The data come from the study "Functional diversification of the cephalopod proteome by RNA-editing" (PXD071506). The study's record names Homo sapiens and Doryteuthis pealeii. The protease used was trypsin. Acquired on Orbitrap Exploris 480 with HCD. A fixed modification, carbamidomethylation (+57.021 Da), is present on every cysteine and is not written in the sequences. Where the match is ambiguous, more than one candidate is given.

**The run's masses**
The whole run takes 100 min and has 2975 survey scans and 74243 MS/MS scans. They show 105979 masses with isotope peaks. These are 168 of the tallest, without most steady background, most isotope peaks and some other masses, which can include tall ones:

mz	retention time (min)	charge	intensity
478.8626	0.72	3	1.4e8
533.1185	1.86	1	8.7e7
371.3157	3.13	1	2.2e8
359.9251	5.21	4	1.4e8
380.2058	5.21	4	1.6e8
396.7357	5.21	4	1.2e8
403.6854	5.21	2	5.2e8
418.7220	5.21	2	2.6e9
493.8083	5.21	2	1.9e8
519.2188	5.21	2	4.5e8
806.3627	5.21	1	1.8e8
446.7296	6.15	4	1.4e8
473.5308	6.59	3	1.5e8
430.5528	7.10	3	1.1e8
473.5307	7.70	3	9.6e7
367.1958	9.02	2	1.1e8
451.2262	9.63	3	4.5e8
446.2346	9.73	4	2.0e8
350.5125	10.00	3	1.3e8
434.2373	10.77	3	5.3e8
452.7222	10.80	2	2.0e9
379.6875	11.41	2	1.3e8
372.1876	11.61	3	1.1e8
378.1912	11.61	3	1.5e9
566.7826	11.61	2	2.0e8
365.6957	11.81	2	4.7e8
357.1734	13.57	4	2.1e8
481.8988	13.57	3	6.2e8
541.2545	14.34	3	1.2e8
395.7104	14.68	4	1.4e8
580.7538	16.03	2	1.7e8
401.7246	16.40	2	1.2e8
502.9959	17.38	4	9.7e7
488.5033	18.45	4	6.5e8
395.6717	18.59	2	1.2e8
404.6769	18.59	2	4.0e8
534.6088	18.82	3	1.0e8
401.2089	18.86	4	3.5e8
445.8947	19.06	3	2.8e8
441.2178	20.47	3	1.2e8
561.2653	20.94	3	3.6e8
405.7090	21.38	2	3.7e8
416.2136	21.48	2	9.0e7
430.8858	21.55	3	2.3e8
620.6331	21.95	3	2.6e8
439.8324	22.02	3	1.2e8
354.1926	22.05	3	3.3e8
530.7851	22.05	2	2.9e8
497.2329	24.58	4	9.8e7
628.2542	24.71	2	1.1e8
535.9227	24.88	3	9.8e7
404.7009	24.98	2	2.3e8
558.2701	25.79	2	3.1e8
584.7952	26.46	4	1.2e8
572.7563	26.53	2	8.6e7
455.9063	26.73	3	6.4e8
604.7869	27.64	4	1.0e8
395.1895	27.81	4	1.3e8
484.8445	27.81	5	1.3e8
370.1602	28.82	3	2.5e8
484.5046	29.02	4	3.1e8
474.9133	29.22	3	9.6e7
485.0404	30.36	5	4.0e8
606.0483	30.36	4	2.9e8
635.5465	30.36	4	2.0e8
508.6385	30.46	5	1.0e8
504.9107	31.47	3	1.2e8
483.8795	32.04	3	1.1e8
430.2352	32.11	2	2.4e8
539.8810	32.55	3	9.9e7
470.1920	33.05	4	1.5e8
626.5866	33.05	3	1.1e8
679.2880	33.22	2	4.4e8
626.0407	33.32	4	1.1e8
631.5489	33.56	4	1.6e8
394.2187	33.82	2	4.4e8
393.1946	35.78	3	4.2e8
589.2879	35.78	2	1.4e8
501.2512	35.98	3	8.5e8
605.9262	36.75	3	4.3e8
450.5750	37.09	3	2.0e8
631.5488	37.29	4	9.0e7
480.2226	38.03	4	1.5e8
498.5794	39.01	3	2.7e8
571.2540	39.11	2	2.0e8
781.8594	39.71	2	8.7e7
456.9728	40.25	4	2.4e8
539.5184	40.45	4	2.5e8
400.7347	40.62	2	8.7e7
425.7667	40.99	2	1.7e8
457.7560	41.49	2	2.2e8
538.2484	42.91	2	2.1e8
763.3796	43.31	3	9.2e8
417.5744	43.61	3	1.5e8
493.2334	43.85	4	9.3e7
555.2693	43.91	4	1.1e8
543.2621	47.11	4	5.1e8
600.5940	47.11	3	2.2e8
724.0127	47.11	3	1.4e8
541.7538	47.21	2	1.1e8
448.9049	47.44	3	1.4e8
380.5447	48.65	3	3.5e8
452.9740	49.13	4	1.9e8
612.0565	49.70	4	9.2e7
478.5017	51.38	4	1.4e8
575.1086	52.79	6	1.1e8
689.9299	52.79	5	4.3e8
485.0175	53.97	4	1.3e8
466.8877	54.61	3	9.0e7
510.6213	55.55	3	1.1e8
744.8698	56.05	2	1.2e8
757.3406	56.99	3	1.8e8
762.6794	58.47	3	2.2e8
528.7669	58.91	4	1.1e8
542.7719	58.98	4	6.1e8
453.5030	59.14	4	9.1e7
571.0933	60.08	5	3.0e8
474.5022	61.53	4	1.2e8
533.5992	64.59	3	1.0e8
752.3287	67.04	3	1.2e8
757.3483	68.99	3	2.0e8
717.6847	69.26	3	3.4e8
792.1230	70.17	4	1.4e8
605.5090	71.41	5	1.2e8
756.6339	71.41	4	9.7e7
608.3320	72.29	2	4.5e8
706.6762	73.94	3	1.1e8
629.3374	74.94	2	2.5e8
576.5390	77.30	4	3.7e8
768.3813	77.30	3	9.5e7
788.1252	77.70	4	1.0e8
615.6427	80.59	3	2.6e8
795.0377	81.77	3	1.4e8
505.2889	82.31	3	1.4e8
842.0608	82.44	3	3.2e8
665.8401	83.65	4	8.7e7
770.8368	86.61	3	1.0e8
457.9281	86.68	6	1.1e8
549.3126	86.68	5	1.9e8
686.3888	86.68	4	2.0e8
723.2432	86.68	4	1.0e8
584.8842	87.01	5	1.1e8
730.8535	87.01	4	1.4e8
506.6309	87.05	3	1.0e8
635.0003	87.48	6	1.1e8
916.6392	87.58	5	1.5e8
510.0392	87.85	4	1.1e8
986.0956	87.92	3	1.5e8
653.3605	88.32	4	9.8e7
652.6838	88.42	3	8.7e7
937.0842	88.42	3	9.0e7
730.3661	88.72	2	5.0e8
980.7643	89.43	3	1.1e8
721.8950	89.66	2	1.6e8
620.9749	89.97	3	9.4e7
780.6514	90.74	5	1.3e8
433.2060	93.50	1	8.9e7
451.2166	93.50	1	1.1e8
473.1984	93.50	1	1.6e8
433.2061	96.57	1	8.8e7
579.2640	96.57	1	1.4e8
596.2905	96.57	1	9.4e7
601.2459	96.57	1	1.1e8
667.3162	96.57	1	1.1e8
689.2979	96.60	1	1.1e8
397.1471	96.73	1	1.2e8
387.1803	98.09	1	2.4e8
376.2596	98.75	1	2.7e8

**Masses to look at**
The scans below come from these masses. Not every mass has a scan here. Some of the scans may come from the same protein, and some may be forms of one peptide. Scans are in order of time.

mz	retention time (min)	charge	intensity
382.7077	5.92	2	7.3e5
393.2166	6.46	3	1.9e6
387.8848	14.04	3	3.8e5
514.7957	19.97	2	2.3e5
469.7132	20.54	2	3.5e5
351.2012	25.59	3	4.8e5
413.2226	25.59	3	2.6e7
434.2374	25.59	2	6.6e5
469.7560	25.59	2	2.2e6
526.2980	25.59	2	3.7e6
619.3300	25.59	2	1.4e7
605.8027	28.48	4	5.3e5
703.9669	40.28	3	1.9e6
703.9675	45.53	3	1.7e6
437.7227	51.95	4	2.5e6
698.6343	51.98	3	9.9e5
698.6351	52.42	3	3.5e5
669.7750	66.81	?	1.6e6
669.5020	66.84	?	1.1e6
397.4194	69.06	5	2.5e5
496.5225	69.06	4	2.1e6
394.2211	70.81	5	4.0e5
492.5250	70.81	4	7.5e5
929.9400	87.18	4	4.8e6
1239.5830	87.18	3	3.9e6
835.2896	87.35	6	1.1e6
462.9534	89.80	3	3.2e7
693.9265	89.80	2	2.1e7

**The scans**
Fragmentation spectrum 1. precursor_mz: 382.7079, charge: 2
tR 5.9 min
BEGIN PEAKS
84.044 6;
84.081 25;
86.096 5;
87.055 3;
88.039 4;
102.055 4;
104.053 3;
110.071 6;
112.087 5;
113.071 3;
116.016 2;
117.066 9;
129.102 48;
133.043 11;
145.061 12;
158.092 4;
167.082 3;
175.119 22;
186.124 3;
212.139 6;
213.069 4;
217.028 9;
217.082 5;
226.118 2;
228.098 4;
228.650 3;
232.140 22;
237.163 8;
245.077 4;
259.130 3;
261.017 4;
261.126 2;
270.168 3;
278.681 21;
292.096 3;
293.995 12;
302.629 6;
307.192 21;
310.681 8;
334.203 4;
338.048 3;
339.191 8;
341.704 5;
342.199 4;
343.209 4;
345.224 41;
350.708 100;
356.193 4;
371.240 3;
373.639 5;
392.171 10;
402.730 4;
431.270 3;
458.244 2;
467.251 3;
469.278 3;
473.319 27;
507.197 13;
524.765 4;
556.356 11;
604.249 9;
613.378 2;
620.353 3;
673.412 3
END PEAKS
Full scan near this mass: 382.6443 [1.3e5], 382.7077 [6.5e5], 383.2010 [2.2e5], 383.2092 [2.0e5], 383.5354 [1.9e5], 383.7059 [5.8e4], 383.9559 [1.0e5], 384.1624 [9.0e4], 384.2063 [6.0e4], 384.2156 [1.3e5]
Interpretation: SGM[Oxidation]KIGR 90%
Protein: Small ribosomal subunit protein uS11 (RPS14, P62263, Homo sapiens)
Identified fragments: 350.708 p-CH4SO++ | 345.224 y3 | 473.319 y4 | 84.081 Imm-K-NH3 | 175.119 y1 | 232.140 y2 | 307.192 y6-CH4SO++ | 278.681 y5-CH4SO++ | 145.061 b2 | 556.356 y5-CH4SO | 117.066 a2 | 237.163 y4++ | 310.681 y5++ | 339.191 y6++ | 112.087 Imm-R-NH3 | 86.096 Imm-L/I | 356.193 b4-CH4SO | 158.092 y1-NH3 | 228.098 b3-CH4SO | 104.053 Imm-M | 292.096 b3 | 620.353 y5 | 228.650 y4-NH3++ | 469.278 b5-CH4SO | 613.378 y6-CH4SO

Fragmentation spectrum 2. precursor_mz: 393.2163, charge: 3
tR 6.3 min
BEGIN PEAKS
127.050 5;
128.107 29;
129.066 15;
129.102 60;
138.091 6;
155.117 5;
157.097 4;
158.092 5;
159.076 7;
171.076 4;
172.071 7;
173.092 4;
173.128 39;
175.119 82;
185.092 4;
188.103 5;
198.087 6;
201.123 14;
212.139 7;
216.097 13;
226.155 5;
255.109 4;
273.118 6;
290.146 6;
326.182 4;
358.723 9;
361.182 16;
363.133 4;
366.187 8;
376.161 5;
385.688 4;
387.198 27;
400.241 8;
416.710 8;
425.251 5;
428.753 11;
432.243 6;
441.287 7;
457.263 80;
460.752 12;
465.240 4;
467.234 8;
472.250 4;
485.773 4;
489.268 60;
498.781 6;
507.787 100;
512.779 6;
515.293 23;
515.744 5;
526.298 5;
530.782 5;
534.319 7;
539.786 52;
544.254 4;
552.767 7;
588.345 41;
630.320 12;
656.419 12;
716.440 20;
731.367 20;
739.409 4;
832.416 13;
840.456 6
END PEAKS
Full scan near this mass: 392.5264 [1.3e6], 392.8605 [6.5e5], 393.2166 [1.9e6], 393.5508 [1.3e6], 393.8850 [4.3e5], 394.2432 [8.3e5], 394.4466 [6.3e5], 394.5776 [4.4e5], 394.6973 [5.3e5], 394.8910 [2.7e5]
Interpretation: VTGGM[Oxidation]KVKADR 99%
Protein: Small ribosomal subunit protein uS11 (RPS14, P62263, Homo sapiens)
Identified fragments: 507.787 y10-CH4SO++ | 175.119 y1 | 457.263 y9-CH4SO++ | 489.268 y9++ | 539.786 y10++ | 588.345 y5 | 173.128 a2 | 716.440 y6 | 361.182 y3 | 201.123 b2 | 216.097 internal-TGG | 460.752 y8++ | 428.753 y8-CH4SO++ | 358.723 y6++ | 400.241 y7-CH4SO++ | 290.146 y2 | 273.118 y2-NH3 | 198.087 internal-TGG-H2O | 432.243 y7++ | 530.782 y10-H2O++ | 158.092 y1-NH3 | 526.298 b6-CH4SO | 363.133 internal-TGGM[Oxidation] | 472.250 y4-NH3

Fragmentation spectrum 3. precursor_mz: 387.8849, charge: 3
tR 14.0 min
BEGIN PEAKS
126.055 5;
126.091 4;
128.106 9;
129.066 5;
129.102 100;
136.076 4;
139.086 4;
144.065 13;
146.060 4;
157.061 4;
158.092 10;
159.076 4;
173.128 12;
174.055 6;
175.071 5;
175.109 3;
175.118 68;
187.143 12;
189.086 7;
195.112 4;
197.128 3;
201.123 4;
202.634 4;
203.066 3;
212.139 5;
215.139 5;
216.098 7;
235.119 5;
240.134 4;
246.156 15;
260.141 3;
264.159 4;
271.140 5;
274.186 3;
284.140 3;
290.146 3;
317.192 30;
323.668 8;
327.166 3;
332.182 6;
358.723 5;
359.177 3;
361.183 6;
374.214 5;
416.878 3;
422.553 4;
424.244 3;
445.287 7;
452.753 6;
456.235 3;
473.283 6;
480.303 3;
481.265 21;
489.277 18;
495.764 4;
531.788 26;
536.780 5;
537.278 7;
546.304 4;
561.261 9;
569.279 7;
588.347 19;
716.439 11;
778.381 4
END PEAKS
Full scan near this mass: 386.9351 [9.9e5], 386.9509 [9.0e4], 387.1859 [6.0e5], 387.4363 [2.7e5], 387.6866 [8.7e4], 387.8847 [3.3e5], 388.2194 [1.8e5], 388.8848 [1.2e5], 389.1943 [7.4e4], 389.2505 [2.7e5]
Relative to scan 2, the neutral mass is about 15.99 Da lighter. The peaks in common include that scan's b2, y1, y2, y3, y5, y6 and y6++. Shifted by that mass, divided by the ion's charge: scan 2's y7++ to 424.244, y8++ to 452.753, y9++ to 481.265, y10++ to 531.788.
Interpretation: VTGGMKVKADR 99%
Protein: Small ribosomal subunit protein uS11 (RPS14, P62263, Homo sapiens)
Identified fragments: 175.118 y1 | 531.788 y10++ | 481.265 y9++ | 588.347 y5 | 489.277 y4 | 173.128 a2 | 716.439 y6 | 158.092 y1-NH3 | 216.098 internal-TGG | 452.753 y8++ | 361.183 y3 | 358.723 y6++ | 201.123 b2 | 240.134 b3-H2O | 290.146 y2 | 424.244 y7++

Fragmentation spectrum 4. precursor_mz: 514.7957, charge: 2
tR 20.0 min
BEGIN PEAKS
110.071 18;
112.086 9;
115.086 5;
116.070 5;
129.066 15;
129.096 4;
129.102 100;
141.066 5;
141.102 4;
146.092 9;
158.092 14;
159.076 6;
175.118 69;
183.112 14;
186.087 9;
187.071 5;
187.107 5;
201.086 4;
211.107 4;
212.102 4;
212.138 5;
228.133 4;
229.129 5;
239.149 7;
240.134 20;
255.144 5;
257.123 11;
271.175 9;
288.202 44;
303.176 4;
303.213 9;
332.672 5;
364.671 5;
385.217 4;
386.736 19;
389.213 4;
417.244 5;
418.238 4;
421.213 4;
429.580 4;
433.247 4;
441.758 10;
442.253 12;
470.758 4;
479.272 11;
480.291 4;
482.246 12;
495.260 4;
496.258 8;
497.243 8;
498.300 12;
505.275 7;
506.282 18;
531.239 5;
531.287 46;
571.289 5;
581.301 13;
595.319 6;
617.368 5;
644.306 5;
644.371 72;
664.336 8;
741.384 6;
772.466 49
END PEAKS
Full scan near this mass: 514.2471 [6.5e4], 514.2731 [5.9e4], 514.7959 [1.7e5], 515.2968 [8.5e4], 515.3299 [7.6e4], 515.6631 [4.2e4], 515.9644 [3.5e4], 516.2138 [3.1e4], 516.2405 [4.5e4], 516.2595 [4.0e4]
Interpretation: QGAKINEIR 95%
Protein: Poly(rC)-binding protein 2 (PCBP2, Q15366, Homo sapiens)
Identified fragments: 644.371 y5 | 175.118 y1 | 772.466 y6 | 531.287 y4 | 288.202 y2 | 386.736 y6++ | 506.282 p-NH3++ | 129.066 internal-GA | 158.092 a2 | 442.253 y8-NH3++ | 498.300 b5 | 257.123 b3 | 441.758 y8-H2O++ | 271.175 y2-NH3 | 186.087 b2 | 112.086 Imm-R-NH3 | 595.319 b6-NH3 | 741.384 b7 | 417.244 y3 | 229.129 a3 | 480.291 b5-H2O | 228.133 internal-IN | 385.217 b4

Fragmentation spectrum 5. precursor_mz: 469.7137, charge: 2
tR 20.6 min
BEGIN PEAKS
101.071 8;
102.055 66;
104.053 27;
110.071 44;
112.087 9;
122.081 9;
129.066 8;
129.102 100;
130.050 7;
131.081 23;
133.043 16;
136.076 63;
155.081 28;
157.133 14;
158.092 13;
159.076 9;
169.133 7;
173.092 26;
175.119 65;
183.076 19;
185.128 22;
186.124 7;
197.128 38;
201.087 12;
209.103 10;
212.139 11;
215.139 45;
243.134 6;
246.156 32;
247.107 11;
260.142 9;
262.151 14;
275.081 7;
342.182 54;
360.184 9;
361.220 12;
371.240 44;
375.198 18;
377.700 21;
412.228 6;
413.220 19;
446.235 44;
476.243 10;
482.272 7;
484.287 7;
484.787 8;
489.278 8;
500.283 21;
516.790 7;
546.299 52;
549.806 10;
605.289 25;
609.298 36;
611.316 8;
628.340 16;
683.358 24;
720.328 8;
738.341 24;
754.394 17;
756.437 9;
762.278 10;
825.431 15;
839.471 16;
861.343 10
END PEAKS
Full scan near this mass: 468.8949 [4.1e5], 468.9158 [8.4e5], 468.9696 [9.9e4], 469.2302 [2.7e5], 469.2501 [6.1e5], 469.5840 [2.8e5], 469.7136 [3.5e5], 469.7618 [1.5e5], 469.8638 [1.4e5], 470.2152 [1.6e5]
Interpretation: EAEYAEAR 95%
Protein: SUZ RNA-binding domain-containing (SZRD1, Q7Z422, Homo sapiens)
Identified fragments: 102.055 a1 | 175.119 y1 | 136.076 Imm-Y | 446.235 y4 | 609.298 y5 | 246.156 y2 | 173.092 a2 | 738.341 y6 | 183.076 b2-H2O | 375.198 y3 | 158.092 y1-NH3 | 201.087 b2 | 112.087 Imm-R-NH3 | 720.328 y6-H2O

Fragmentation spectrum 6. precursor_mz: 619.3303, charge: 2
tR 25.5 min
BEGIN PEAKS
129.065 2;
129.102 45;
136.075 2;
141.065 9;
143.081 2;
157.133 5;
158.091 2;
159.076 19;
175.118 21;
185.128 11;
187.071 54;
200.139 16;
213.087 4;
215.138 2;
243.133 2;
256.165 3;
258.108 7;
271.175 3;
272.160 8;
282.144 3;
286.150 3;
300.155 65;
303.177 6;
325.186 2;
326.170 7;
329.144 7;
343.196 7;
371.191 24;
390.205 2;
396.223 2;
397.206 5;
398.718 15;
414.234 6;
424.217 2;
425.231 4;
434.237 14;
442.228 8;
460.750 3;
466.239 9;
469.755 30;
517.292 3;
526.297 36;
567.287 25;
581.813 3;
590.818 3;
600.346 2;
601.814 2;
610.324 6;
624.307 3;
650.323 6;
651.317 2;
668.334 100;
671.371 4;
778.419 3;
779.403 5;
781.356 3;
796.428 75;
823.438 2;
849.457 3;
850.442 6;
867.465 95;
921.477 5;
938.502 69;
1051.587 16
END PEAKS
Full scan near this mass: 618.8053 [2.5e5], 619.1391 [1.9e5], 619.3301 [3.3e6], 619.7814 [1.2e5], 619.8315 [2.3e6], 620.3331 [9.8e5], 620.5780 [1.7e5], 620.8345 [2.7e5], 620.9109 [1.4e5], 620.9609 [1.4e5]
Interpretation: GELAAKTTYQR 99%
Protein: 70 kDa neurofilament protein (Q01241, Doryteuthis pealeii)
Identified fragments: 668.334 y5 | 867.465 y7 | 796.428 y6 | 938.502 y8 | 300.155 b3 | 187.071 b2 | 526.297 y9++ | 469.755 y8++ | 567.287 y4 | 371.191 b4 | 175.118 y1 | 159.076 a2 | 1051.587 y9 | 200.139 internal-AK | 398.718 y6++ | 434.237 y7++ | 185.128 internal-LA | 466.239 y3 | 272.160 a3 | 442.228 b5 | 343.196 a4 | 610.324 p-H2O++ | 650.323 y5-H2O | 414.234 a5 | 303.177 y2 | 850.442 y7-NH3 | 157.133 internal-LA-CO | 921.477 y8-NH3 | 779.403 y6-NH3 | 671.371 b7 | 425.231 y7-H2O++ | 590.818 y10++ | 849.457 y7-H2O | 460.750 y8-H2O++ | 581.813 y10-H2O++ | 271.175 internal-AAK | 256.165 internal-LAA | 282.144 b3-H2O | 286.150 y2-NH3 | 517.292 y9-H2O++ | 778.419 y6-H2O | 424.217 b5-H2O | 243.133 internal-EL | 158.091 y1-NH3 | 136.075 Imm-Y | 390.205 y6-NH3++ | 215.138 internal-EL-CO | 143.081 internal-AA

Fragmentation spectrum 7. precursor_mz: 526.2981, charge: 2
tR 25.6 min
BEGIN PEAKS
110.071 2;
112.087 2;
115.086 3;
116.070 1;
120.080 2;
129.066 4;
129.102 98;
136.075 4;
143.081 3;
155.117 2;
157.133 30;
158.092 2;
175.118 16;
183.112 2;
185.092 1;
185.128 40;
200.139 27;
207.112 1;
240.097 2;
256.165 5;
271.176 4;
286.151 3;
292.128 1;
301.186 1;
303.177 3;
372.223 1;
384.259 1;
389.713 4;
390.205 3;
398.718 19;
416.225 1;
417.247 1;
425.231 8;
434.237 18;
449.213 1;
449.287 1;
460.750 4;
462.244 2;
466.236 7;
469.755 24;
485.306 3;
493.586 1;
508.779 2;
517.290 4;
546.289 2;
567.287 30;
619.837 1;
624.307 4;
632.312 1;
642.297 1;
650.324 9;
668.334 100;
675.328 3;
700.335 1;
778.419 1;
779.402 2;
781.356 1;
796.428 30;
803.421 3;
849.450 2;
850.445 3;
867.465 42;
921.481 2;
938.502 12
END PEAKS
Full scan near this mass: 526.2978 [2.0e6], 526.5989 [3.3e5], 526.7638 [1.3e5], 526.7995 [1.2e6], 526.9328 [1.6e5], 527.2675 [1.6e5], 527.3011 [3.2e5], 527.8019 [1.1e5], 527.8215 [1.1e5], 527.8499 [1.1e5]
Compared with scan 6, the neutral mass is about 186.06 Da lighter. The two peak together, so the shorter may have broken off the longer in the ion source. Shared peaks include scan 6's y4, y5, y6, y6++, y7, y7++, y8 and y8++. Moved by the same mass: that scan's b4 to 185.128 (b2 here), b5 to 256.165 (b3 here), b7 to 485.306 (b5 here).
Interpretation: LAAKTTYQR 99%
Protein: 70 kDa neurofilament protein (Q01241, Doryteuthis pealeii)
Identified fragments: 668.334 y5 | 867.465 y7 | 185.128 b2 | 796.428 y6 | 567.287 y4 | 157.133 a2 | 200.139 internal-AK | 469.755 y8++ | 398.718 y6++ | 434.237 y7++ | 175.118 y1 | 938.502 y8 | 650.324 y5-H2O | 425.231 y7-H2O++ | 466.236 y3 | 256.165 b3 | 517.290 p-H2O++ | 136.075 Imm-Y | 389.713 y6-H2O++ | 460.750 y8-H2O++ | 271.176 internal-AAK | 850.445 y7-NH3 | 303.177 y2 | 115.086 internal-AA-CO | 390.205 y6-NH3++ | 485.306 b5 | 286.151 y2-NH3 | 143.081 internal-AA | 849.450 y7-H2O | 779.402 y6-NH3 | 158.092 y1-NH3 | 921.481 y8-NH3 | 112.087 Imm-R-NH3 | 449.213 y3-NH3 | 384.259 b4 | 372.223 internal-AAKT | 778.419 y6-H2O | 301.186 internal-AKT | 292.128 internal-YQ

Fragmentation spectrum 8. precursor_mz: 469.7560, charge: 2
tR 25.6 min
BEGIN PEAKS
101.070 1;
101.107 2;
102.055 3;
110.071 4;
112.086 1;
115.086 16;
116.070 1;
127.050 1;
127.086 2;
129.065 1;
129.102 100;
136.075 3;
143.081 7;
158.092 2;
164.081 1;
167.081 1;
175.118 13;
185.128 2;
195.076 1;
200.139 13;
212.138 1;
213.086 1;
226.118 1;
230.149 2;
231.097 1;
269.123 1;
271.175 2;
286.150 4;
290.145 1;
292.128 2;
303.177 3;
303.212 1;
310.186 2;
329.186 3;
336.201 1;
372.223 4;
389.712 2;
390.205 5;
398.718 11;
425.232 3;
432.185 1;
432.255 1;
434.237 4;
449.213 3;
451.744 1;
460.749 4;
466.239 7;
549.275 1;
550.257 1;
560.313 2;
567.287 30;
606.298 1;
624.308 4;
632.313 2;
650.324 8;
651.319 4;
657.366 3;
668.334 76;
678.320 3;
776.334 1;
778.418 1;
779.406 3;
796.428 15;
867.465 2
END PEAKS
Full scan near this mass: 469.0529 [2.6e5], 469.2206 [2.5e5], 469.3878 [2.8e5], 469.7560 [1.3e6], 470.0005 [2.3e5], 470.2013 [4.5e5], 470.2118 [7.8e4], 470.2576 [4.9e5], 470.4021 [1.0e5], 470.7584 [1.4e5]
Relative to scan 7, the neutral mass is about 113.08 Da lighter. The two peak together, so the shorter may have broken off the longer in the ion source. Recurring here: that scan's y2, y3, y4, y5, y6, y6++, y7 and y7++. Shifted by that mass: that scan's b3 to 143.081 (b2 here), b4 to 271.175 (b3 here), b5 to 372.223 (b4 here).
Interpretation: AAKTTYQR 99%
Protein: 70 kDa neurofilament protein (Q01241, Doryteuthis pealeii)
Identified fragments: 668.334 y5 | 567.287 y4 | 115.086 a2 | 796.428 y6 | 175.118 y1 | 200.139 internal-AK | 398.718 y6++ | 650.324 y5-H2O | 466.239 y3 | 143.081 b2 | 390.205 y6-NH3++ | 286.150 y2-NH3 | 434.237 y7++ | 372.223 b4 | 460.749 p-H2O++ | 425.232 y7-H2O++ | 136.075 Imm-Y | 303.177 y2 | 779.406 y6-NH3 | 449.213 y3-NH3 | 389.712 y6-H2O++ | 867.465 y7 | 292.128 internal-YQ | 230.149 internal-KT | 271.175 b3 | 158.092 y1-NH3 | 101.107 Imm-K | 778.418 y6-H2O | 101.070 Imm-Q | 549.275 y4-H2O | 212.138 internal-KT-H2O | 112.086 Imm-R-NH3 | 550.257 y4-NH3

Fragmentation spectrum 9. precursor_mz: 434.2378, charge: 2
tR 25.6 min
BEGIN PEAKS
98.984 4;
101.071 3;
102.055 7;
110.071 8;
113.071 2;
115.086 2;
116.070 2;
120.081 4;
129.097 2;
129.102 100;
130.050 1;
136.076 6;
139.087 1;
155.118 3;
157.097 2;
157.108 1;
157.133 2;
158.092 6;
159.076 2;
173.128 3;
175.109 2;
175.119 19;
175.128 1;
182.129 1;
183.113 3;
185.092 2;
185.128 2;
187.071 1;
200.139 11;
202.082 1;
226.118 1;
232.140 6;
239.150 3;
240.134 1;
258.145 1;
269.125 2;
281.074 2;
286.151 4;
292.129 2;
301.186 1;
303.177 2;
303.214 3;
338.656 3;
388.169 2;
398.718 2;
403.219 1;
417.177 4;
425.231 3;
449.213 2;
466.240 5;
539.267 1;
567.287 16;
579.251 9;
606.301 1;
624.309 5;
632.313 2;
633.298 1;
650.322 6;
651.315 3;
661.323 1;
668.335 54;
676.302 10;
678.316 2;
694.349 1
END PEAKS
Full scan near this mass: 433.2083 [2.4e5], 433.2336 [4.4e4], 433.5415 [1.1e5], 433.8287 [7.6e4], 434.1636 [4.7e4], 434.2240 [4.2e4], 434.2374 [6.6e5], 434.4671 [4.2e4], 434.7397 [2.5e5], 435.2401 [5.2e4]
Compared with scan 8, the neutral mass is about 71.04 Da lighter. The two peak together, so the shorter may have broken off the longer in the ion source. Shared peaks include scan 8's y1, y2, y3, y4, y5 and y6++. Moved by the same mass: that scan's b3 to 200.139 (b2 here), b4 to 301.186 (b3 here).
Interpretation: AKTTYQR 99%
Protein: 70 kDa neurofilament protein (Q01241, Doryteuthis pealeii)
Identified fragments: 668.335 y5 | 175.119 y1 | 567.287 y4 | 200.139 b2 | 136.076 Imm-Y | 650.322 y5-H2O | 158.092 y1-NH3 | 466.240 y3 | 286.151 y2-NH3 | 183.113 b2-NH3 | 425.231 p-H2O++ | 651.315 y5-NH3 | 101.071 Imm-Q | 398.718 y6++ | 449.213 y3-NH3 | 303.177 y2 | 301.186 b3 | 157.108 y1-H2O | 182.129 b2-H2O

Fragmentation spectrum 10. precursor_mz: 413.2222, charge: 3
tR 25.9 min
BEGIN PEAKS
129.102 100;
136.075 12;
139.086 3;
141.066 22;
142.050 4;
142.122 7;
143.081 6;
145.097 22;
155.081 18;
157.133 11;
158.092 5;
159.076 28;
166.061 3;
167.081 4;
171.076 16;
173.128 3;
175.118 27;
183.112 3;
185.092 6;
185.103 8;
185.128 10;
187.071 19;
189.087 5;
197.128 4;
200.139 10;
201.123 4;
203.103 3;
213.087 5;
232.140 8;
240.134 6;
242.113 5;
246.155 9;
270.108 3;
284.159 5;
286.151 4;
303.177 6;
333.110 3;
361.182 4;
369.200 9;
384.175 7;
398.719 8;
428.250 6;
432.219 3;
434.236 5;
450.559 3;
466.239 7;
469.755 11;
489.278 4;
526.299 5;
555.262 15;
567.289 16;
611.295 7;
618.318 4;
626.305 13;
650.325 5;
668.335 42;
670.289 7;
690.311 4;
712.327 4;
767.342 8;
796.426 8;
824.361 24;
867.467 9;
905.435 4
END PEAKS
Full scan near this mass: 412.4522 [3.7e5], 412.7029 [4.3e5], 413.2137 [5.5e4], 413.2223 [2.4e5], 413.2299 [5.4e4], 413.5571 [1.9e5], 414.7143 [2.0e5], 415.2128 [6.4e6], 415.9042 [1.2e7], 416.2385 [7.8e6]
Same neutral mass as scan 6, in a different charge state and at about the same time. The peaks in common include that scan's y4, y5, y6, y6++, y7, y7++, y8++ and y9++.
Interpretation: GELAAKTTYQR 99%
Protein: 70 kDa neurofilament protein (Q01241, Doryteuthis pealeii)
Identified fragments: 668.335 y5 | 159.076 a2 | 175.118 y1 | 187.071 b2 | 567.289 y4 | 136.075 Imm-Y | 469.755 y8++ | 867.467 y7 | 796.426 y6 | 398.719 y6++ | 466.239 y3 | 303.177 y2 | 650.325 y5-H2O | 434.236 y7++ | 526.299 y9++ | 158.092 y1-NH3 | 286.151 y2-NH3

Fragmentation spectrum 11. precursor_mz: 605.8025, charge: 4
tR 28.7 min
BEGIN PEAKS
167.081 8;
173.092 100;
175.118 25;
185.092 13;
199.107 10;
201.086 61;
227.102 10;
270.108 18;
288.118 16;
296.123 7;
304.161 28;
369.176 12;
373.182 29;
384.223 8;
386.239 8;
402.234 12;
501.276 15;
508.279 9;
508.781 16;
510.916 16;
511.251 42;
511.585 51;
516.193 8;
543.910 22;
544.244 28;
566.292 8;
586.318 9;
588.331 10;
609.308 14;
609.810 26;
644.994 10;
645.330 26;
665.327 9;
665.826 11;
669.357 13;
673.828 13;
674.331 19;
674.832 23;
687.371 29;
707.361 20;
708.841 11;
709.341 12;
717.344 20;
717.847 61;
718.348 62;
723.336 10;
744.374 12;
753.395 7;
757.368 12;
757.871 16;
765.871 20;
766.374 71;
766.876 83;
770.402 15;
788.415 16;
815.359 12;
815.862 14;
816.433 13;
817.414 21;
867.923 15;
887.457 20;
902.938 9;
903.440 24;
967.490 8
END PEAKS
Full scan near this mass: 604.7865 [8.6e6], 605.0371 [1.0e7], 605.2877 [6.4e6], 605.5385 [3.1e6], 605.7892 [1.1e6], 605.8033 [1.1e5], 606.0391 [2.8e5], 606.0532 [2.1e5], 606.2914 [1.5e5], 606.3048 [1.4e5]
Interpretation: unassigned

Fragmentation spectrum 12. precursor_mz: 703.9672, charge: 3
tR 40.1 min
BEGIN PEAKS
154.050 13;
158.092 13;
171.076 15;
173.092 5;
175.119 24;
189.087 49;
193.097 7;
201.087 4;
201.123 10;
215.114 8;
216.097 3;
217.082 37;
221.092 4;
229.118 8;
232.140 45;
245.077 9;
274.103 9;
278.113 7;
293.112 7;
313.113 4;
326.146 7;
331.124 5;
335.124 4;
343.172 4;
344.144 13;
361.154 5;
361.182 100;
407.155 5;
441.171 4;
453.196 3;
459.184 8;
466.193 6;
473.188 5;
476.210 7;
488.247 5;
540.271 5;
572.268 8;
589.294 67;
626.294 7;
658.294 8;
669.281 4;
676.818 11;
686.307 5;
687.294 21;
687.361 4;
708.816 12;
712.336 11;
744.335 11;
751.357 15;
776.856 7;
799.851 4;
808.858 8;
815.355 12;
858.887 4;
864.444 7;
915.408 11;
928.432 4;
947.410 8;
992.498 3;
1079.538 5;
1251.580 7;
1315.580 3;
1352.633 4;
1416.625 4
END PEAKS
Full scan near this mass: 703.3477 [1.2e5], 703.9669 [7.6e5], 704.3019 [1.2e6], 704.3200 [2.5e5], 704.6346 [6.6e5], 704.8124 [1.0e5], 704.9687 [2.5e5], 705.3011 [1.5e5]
Interpretation: SEGGYEATGDSQISM[Oxidation]KM[Oxidation]MR 55%; SEGGYEATGDSQISM[Oxidation]KMM[Oxidation]R 45%
The fragments leave the site open.
Protein: 70 kDa neurofilament protein (Q01241, Doryteuthis pealeii)
Identified fragments (top candidate): 189.087 a2 | 217.082 b2 | 175.119 y1 | 751.357 y6-CH4SO | 158.092 y1-NH3 | 708.816 y12++ | 815.355 y6 | 712.336 y13-CH4SO++ | 676.818 y12-CH4SO++ | 915.408 y17-CH4SO++ | 744.335 y13++ | 274.103 b3 | 658.294 y11++ | 947.410 y17++ | 572.268 y9++ | 808.858 y14++ | 776.856 y14-CH4SO++ | 278.113 internal-GGY | 626.294 y11-CH4SO++ | 1251.580 y11-CH4SO | 864.444 y7-CH4SO | 407.155 internal-EGGY | 331.124 b4 | 1079.538 y9-CH4SO | 540.271 y9-CH4SO++ | 928.432 y7 | 313.113 b4-H2O | 1352.633 y12-CH4SO | 1416.625 y12 | 799.851 y14-H2O++ | 1315.580 y11 | 992.498 y8-CH4SO | 453.196 y3

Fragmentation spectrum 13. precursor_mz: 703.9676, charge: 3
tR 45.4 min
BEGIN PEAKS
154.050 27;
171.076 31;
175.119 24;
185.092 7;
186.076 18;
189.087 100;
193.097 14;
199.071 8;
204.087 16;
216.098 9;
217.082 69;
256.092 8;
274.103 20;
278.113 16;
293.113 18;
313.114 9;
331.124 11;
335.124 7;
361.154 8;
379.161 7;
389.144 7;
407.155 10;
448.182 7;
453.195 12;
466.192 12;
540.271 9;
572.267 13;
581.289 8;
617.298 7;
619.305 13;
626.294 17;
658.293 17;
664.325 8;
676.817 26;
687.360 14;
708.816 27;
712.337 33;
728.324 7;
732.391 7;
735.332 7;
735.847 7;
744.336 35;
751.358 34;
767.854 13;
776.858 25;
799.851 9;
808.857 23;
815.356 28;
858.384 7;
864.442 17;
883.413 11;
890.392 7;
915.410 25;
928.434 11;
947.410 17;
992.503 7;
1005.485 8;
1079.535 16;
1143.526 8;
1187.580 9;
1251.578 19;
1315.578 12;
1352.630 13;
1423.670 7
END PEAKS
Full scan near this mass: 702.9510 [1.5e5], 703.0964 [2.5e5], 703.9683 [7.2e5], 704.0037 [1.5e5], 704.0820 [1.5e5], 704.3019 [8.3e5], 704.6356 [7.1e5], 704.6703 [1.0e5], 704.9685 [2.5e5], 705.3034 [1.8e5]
Interpretation: SEGGYEATGDSQISM[Oxidation]KMM[Oxidation]R 55%; SEGGYEATGDSQISM[Oxidation]KM[Oxidation]MR 45%
The fragments leave the site open.
Protein: 70 kDa neurofilament protein (Q01241, Doryteuthis pealeii)
Identified fragments (top candidate): 189.087 a2 | 217.082 b2 | 744.336 y13++ | 751.358 y6-CH4SO | 712.337 y13-CH4SO++ | 815.356 y6 | 708.816 y12++ | 676.817 y12-CH4SO++ | 776.858 y14-CH4SO++ | 915.410 y17-CH4SO++ | 175.119 y1 | 808.857 y14++ | 274.103 b3 | 1251.578 y11-CH4SO | 293.113 internal-YE | 626.294 y11-CH4SO++ | 947.410 y17++ | 864.442 y7-CH4SO | 658.293 y11++ | 278.113 internal-GGY | 1079.535 y9-CH4SO | 1352.630 y12-CH4SO | 572.267 y9++ | 453.195 y3 | 1315.578 y11 | 331.124 b4 | 928.434 y7 | 407.155 internal-EGGY | 540.271 y9-CH4SO++ | 313.114 b4-H2O | 216.098 internal-SQ | 799.851 y14-H2O++ | 664.325 y5-CH4SO | 256.092 b3-H2O | 581.289 y4 | 199.071 b2-H2O | 1143.526 y9 | 858.384 y15-CH4SO++ | 890.392 y15++ | 992.503 y8-CH4SO | 728.324 y5 | 735.332 y13-H2O++ | 1423.670 y13-CH4SO

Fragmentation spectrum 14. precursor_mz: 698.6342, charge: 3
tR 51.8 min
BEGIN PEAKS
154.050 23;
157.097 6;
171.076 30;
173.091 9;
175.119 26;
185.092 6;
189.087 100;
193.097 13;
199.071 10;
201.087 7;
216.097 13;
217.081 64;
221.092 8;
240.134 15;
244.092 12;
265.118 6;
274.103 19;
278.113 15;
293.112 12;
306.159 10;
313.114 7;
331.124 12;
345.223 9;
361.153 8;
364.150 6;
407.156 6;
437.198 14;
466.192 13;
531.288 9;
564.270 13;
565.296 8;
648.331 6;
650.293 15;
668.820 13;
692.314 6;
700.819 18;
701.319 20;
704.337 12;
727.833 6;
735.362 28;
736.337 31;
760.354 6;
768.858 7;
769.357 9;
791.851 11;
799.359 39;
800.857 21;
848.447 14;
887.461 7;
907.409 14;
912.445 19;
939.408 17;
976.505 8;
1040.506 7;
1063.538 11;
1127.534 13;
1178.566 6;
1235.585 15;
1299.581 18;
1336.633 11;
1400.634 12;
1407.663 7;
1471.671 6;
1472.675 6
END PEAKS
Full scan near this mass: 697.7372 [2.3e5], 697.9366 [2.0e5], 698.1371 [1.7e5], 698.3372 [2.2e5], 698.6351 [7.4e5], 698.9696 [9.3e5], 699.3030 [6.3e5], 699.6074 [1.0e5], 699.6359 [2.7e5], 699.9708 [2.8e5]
Interpretation: SEGGYEATGDSQISM[Oxidation]KMMR 99%
Protein: 70 kDa neurofilament protein (Q01241, Doryteuthis pealeii)
Identified fragments: 189.087 a2 | 217.081 b2 | 799.359 y6 | 736.337 y13++ | 735.362 y6-CH4SO | 175.119 y1 | 800.857 y14++ | 701.319 y12++ isotope | 912.445 y7 | 274.103 b3 | 700.819 y12++ | 1299.581 y11 | 939.408 y17++ | 1235.585 y11-CH4SO | 650.293 y11++ | 278.113 internal-GGY | 907.409 y17-CH4SO++ | 437.198 y3 | 848.447 y7-CH4SO | 216.097 internal-SQ | 668.820 y12-CH4SO++ | 1127.534 y9 | 193.097 internal-GY-CO | 564.270 y9++ | 293.112 internal-YE | 244.092 internal-EGG | 331.124 b4 | 704.337 y13-CH4SO++ | 1400.634 y12 | 1063.538 y9-CH4SO | 1336.633 y12-CH4SO | 791.851 y14-H2O++ | 306.159 y2 | 199.071 b2-H2O | 173.091 internal-AT | 769.357 y14-CH4SO++ isotope | 976.505 y8-CH4SO | 221.092 internal-GY | 565.296 y4 | 768.858 y14-CH4SO++ | 201.087 internal-EA | 313.114 b4-H2O | 1407.663 y13-CH4SO | 1040.506 y8 | 407.156 internal-EGGY | 364.150 internal-YEA | 1472.675 y13 isotope | 1178.566 y10-CH4SO | 265.118 internal-YE-CO | 1471.671 y13 | 648.331 y5-CH4SO

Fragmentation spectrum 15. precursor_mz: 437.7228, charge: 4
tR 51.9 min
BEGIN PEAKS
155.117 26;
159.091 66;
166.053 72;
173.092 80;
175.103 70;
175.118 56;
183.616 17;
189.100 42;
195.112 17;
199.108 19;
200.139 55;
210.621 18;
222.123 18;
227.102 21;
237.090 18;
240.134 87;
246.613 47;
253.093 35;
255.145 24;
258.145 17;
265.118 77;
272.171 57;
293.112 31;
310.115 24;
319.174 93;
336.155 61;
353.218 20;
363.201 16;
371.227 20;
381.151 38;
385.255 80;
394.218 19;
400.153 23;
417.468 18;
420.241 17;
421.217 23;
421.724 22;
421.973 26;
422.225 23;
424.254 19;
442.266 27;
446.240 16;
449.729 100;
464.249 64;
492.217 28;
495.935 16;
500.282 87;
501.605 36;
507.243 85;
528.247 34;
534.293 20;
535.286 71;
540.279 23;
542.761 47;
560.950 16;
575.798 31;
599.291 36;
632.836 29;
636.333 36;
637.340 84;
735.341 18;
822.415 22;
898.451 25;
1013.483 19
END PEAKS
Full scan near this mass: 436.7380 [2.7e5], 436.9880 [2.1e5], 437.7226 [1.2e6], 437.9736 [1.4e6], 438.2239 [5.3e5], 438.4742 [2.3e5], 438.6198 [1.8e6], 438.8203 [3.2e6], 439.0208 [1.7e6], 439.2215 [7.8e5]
Interpretation: no peptide assigned

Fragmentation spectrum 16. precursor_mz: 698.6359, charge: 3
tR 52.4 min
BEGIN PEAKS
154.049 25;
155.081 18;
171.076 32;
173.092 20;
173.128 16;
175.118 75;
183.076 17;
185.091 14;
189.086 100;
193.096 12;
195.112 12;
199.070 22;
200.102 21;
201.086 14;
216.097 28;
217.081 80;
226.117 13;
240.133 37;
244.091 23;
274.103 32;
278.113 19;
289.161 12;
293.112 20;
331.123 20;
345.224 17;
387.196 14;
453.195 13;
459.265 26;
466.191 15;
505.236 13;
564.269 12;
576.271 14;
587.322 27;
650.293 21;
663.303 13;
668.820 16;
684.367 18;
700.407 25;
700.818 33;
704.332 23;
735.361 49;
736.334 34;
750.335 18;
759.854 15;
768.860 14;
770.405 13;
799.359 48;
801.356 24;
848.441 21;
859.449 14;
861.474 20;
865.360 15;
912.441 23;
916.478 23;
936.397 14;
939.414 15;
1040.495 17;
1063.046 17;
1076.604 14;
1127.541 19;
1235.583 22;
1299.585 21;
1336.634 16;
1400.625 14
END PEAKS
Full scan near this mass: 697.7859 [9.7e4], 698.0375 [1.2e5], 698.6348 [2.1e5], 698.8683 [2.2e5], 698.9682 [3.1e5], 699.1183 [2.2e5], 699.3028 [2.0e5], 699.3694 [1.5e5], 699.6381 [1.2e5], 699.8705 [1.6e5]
Interpretation: SEGGYEATGDSQISMKM[Oxidation]MR 50%; SEGGYEATGDSQISMKMM[Oxidation]R 45%; SEGGYEATGDSQISM[Oxidation]KMMR 5%
The fragments leave the site open.
Protein: 70 kDa neurofilament protein (Q01241, Doryteuthis pealeii)
Identified fragments (top candidate): 189.086 a2 | 217.081 b2 | 175.118 y1 | 735.361 y6-CH4SO | 799.359 y6 | 736.334 y13++ | 700.818 y12++ | 274.103 b3 | 216.097 internal-SQ | 244.091 internal-EGG | 704.332 y13-CH4SO++ | 912.441 y7 | 1235.583 y11-CH4SO | 199.070 b2-H2O | 848.441 y7-CH4SO | 1299.585 y11 | 650.293 y11++ | 293.112 internal-YE | 331.123 b4 | 173.092 internal-AT | 1127.541 y9 | 278.113 internal-GGY | 155.081 internal-AT-H2O | 183.076 internal-EA-H2O | 1040.495 y8 | 1336.634 y12-CH4SO | 668.820 y12-CH4SO++ | 939.414 y17++ | 1400.625 y12 | 201.086 internal-EA | 453.195 y3 | 564.269 y9++

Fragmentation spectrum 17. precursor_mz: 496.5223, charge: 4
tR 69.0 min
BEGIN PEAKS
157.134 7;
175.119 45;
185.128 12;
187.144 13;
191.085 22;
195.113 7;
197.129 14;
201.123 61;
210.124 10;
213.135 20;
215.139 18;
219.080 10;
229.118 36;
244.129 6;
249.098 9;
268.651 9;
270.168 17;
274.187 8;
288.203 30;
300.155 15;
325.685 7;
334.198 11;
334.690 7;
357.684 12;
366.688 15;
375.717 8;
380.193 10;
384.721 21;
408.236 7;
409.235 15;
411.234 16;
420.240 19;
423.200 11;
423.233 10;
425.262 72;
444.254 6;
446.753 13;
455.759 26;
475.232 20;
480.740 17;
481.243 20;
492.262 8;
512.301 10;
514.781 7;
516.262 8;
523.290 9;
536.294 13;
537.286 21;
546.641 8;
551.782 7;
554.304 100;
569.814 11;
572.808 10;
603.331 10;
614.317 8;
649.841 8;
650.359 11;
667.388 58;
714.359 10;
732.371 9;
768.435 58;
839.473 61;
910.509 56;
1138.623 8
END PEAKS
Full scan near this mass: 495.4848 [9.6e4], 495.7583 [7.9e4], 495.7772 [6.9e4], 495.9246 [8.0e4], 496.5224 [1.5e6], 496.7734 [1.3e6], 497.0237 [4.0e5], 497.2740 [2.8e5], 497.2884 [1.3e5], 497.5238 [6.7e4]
Interpretation: M[Oxidation]AKGAKEIDIAATLEHLR 99%
Protein: Receptor-type tyrosine-protein phosphatase N2 (PTPRN2, Q92932, Homo sapiens)
Identified fragments: 554.304 y4 | 425.262 y3 | 839.473 y7 | 667.388 y5 | 768.435 y6 | 910.509 y8 | 175.119 y1 | 229.118 b5-H2O++ | 288.203 y2 | 455.759 y8++ | 191.085 a2 | 537.286 b10++ | 384.721 y6++ | 475.232 b5 | 481.243 internal-TLEH | 213.135 y3++ | 420.240 y7++ | 215.139 internal-TL | 480.740 b9++ | 411.234 y7-H2O++ | 366.688 b7++ | 300.155 internal-DIA | 197.129 internal-TL-H2O | 187.144 internal-TL-CO | 536.294 y4-H2O | 446.753 y8-H2O++ | 185.128 internal-IA | 357.684 b7-H2O++ | 650.359 y5-NH3 | 569.814 y10++ | 334.198 y5++ | 603.331 b6 | 423.233 b8++ | 572.808 b11++ | 380.193 internal-LEH | 219.080 b2 | 714.359 b7-H2O | 512.301 y9++ | 268.651 y4-H2O++ | 732.371 b7 | 1138.623 y10 | 649.841 b13-H2O++ | 492.262 p-NH3++++ | 375.717 y6-H2O++ | 157.134 internal-IA-CO | 325.685 y5-NH3++ | 408.236 y3-NH3 | 244.129 internal-AAT

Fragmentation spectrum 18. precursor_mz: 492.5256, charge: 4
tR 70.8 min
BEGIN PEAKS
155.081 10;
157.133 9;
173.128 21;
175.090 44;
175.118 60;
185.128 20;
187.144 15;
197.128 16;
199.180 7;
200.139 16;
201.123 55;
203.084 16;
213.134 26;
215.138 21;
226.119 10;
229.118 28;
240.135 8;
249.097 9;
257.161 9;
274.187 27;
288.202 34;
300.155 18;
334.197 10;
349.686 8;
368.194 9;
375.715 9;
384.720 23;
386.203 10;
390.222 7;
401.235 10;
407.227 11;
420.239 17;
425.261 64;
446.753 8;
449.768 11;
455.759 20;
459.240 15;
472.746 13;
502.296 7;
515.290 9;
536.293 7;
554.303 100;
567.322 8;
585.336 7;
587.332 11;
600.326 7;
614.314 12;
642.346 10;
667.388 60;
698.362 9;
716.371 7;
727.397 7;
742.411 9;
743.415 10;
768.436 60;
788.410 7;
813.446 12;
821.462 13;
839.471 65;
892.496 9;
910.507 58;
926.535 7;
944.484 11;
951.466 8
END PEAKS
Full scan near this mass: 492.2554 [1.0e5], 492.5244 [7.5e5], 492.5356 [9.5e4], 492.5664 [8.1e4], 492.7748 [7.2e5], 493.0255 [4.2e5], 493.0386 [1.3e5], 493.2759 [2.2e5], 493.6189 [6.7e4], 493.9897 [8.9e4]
Against scan 17, this peptide measures about 15.99 Da lighter. Shared peaks include that scan's y5, y5++, y6, y6++, y7, y7++, y8 and y8++. Moved by the same mass, divided by the ion's charge: that scan's b5 to 459.240, b6 to 587.332, b7 to 716.371, b9++ to 472.746.
Interpretation: MAKGAKEIDIAATLEHLR 99%
Protein: Receptor-type tyrosine-protein phosphatase N2 (PTPRN2, Q92932, Homo sapiens)
Identified fragments: 554.303 y4 | 839.471 y7 | 425.261 y3 | 667.388 y5 | 768.436 y6 | 175.118 y1 | 910.507 y8 | 201.123 internal-ID-CO | 175.090 a2 | 288.202 y2 | 229.118 internal-ID | 213.134 y3++ | 384.720 y6++ | 215.138 internal-TL | 455.759 y8++ | 185.128 internal-IA | 300.155 internal-DIA | 420.239 y7++ | 200.139 internal-AK | 203.084 b2 | 197.128 internal-TL-H2O | 459.240 b5 | 187.144 internal-TL-CO | 821.462 y7-H2O | 472.746 b9++ | 587.332 b6 | 944.484 b9 | 334.197 y5++ | 386.203 internal-GAKE | 157.133 internal-IA-CO | 375.715 y6-H2O++ | 892.496 y8-H2O | 698.362 b7-H2O | 257.161 internal-AKG | 349.686 b7-H2O++ | 446.753 y8-H2O++ | 536.293 y4-H2O | 716.371 b7 | 600.326 b12++

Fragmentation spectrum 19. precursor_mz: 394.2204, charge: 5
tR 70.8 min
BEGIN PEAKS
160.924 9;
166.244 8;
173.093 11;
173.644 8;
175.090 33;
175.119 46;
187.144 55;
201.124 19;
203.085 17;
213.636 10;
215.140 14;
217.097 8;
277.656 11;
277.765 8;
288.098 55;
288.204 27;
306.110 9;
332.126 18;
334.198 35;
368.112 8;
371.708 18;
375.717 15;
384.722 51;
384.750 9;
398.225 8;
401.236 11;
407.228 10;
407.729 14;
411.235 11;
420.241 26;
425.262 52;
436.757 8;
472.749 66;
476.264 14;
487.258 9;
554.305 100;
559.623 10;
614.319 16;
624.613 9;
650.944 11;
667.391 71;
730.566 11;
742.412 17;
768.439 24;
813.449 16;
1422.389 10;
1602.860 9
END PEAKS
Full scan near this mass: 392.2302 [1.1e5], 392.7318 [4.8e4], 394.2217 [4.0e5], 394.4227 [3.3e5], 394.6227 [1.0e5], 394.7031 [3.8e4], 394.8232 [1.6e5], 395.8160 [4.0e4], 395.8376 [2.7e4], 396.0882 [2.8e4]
The same neutral mass as scan 18, at another charge and at about the same time. The peaks in common include that scan's y2, y3, y4, y5, y5++, y6, y6++ and y7++.
Interpretation: MAKGAKEIDIAATLEHLR 99%
Protein: Receptor-type tyrosine-protein phosphatase N2 (PTPRN2, Q92932, Homo sapiens)
Identified fragments: 554.305 y4 | 667.391 y5 | 472.749 b9++ | 187.144 internal-TL-CO | 425.262 y3 | 384.722 y6++ | 175.119 y1 | 334.198 y5++ | 175.090 a2 | 288.204 y2 | 420.241 y7++ | 768.439 y6 | 203.085 b2 | 375.717 y6-H2O++ | 215.140 internal-TL | 173.093 internal-AT | 277.656 y4++ | 411.235 y7-H2O++

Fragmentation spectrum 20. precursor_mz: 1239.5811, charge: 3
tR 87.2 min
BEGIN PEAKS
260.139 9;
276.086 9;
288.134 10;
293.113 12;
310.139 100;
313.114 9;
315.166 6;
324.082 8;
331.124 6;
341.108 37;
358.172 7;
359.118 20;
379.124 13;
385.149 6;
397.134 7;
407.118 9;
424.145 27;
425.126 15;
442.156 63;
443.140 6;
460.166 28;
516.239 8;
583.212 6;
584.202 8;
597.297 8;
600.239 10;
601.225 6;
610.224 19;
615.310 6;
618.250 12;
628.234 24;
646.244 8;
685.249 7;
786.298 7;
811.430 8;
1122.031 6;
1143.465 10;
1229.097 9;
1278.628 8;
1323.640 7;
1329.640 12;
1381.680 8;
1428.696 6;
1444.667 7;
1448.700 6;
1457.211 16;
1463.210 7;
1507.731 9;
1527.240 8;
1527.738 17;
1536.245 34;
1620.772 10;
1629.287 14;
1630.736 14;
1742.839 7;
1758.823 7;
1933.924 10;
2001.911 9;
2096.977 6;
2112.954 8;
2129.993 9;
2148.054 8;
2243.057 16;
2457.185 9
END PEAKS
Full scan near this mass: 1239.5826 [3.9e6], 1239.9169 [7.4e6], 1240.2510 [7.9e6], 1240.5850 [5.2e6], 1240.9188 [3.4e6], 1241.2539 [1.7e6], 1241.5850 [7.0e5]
Interpretation: ENDTWGTGSNVVTILQNEKGEDKANYTQNTVYQ 99%
Protein: 70 kDa neurofilament protein (Q01241, Doryteuthis pealeii)
Identified fragments: 310.139 y2 | 442.156 b4-H2O | 341.108 b3-H2O | 1536.245 y28++ | 460.166 b4 | 628.234 b5-H2O | 359.118 b3 | 1527.738 y28-NH3++ | 1457.211 y26++ | 2243.057 y19 | 1629.287 y29++ | 1630.736 y14 | 293.113 y2-NH3 | 618.250 a5 | 1329.640 y11 | 1620.772 y29-NH3++ | 288.134 internal-TW | 1143.465 b11-H2O | 1507.731 y27++ | 2001.911 y17 | 2457.185 y21 | 1229.097 y21++ | 260.139 internal-TW-CO | 1278.628 y22++ | 1527.240 y28-H2O++ | 2112.954 y18-NH3 | 646.244 b5 | 685.249 b6-H2O | 786.298 b7-H2O | 358.172 internal-GSNV | 1758.823 y15 | 1444.667 y12 | 1448.700 y26-NH3++ | 443.140 b4-NH3 | 331.124 a3 | 1428.696 y25++ | 1122.031 y19++ | 315.166 internal-EKG

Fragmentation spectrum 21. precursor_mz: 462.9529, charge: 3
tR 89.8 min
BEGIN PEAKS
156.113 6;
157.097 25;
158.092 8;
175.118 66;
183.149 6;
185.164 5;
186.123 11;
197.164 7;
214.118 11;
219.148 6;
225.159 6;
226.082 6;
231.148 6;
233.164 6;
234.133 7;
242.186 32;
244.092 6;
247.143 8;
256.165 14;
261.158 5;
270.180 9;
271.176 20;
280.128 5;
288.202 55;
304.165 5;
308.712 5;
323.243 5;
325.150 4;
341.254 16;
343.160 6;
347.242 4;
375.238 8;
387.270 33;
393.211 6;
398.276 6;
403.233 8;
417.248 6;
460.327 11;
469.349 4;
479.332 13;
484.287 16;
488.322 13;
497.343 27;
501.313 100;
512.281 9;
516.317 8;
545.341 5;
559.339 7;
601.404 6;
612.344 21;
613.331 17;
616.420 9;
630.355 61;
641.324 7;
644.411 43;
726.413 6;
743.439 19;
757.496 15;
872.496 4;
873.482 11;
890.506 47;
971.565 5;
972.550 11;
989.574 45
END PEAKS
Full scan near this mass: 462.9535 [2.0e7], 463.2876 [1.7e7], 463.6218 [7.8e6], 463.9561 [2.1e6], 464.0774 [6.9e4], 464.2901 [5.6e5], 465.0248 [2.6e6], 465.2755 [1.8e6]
Interpretation: GVLKVFLENVIR 99%
Protein: Histone H4 (H4C1, P62805, Homo sapiens)
Identified fragments: 501.313 y4 | 175.118 y1 | 630.355 y5 | 288.202 y2 | 890.506 y7 | 989.574 y8 | 644.411 b6 | 387.270 y3 | 242.186 a3 | 497.343 b5 | 157.097 b2 | 612.344 y5-H2O | 271.176 y2-NH3 | 743.439 y6 | 613.331 y5-NH3 | 484.287 y4-NH3 | 341.254 internal-VLK | 757.496 b7 | 479.332 b5-H2O | 488.322 internal-LKVF | 186.123 internal-NV-CO | 214.118 internal-NV | 972.550 y8-NH3 | 873.482 y7-NH3 | 616.420 a6 | 270.180 b3 | 375.238 internal-KVF | 158.092 y1-NH3 | 247.143 internal-VF | 559.339 y9++ | 244.092 internal-EN | 398.276 b4 | 726.413 y6-NH3 | 343.160 internal-ENV | 219.148 internal-VF-CO | 233.164 internal-FL-CO | 226.082 internal-EN-H2O | 261.158 internal-FL | 971.565 y8-H2O | 872.496 y7-H2O | 469.349 a5 | 325.150 internal-ENV-H2O

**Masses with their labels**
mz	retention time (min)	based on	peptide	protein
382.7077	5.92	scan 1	SGM[Oxidation]KIGR	RPS14
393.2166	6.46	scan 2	VTGGM[Oxidation]KVKADR	RPS14
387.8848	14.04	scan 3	VTGGMKVKADR	RPS14
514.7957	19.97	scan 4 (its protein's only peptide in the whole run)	QGAKINEIR	PCBP2 (rests on one peptide)
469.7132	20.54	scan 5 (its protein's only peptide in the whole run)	EAEYAEAR	SZRD1 (rests on one peptide)
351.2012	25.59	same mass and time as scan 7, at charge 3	LAAKTTYQR	70 kDa neurofilament protein (Q01241)
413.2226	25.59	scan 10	GELAAKTTYQR	70 kDa neurofilament protein (Q01241)
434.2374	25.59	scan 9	AKTTYQR	70 kDa neurofilament protein (Q01241)
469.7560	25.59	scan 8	AAKTTYQR	70 kDa neurofilament protein (Q01241)
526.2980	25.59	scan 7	LAAKTTYQR	70 kDa neurofilament protein (Q01241)
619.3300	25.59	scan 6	GELAAKTTYQR	70 kDa neurofilament protein (Q01241)
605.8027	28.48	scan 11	not assigned	-
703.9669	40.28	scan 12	SEGGYEATGDSQISM[Oxidation]KM[Oxidation]MR (site uncertain)	70 kDa neurofilament protein (Q01241)
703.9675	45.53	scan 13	SEGGYEATGDSQISM[Oxidation]KMM[Oxidation]R (site uncertain)	70 kDa neurofilament protein (Q01241)
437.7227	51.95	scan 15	not assigned	-
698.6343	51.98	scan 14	SEGGYEATGDSQISM[Oxidation]KMMR	70 kDa neurofilament protein (Q01241)
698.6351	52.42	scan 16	SEGGYEATGDSQISMKM[Oxidation]MR (site uncertain)	70 kDa neurofilament protein (Q01241)
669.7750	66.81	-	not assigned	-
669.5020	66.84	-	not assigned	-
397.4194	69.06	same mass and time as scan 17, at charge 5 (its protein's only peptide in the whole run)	M[Oxidation]AKGAKEIDIAATLEHLR	PTPRN2 (rests on one peptide)
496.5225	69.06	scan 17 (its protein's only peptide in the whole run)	M[Oxidation]AKGAKEIDIAATLEHLR	PTPRN2 (rests on one peptide)
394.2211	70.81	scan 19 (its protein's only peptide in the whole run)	MAKGAKEIDIAATLEHLR	PTPRN2 (rests on one peptide)
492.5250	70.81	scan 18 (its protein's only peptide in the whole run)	MAKGAKEIDIAATLEHLR	PTPRN2 (rests on one peptide)
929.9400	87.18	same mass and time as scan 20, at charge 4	ENDTWGTGSNVVTILQNEKGEDKANYTQNTVYQ	70 kDa neurofilament protein (Q01241)
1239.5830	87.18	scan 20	ENDTWGTGSNVVTILQNEKGEDKANYTQNTVYQ	70 kDa neurofilament protein (Q01241)
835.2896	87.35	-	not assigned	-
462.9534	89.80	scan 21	GVLKVFLENVIR	H4C1
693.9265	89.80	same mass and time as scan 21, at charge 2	GVLKVFLENVIR	H4C1

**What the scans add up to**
- Scans 1, 2 and 3: 2 peptides of Small ribosomal subunit protein uS11 (RPS14, P62263, Homo sapiens). These scans cover residues 56-66 and 122-128 of its 151 residues.
- Scans 6, 7, 8, 9, 10, 12, 13, 14, 16 and 20: 6 peptides of 70 kDa neurofilament protein (Q01241, Doryteuthis pealeii). These scans cover residues 476-505 and 583-615 of its 615 residues.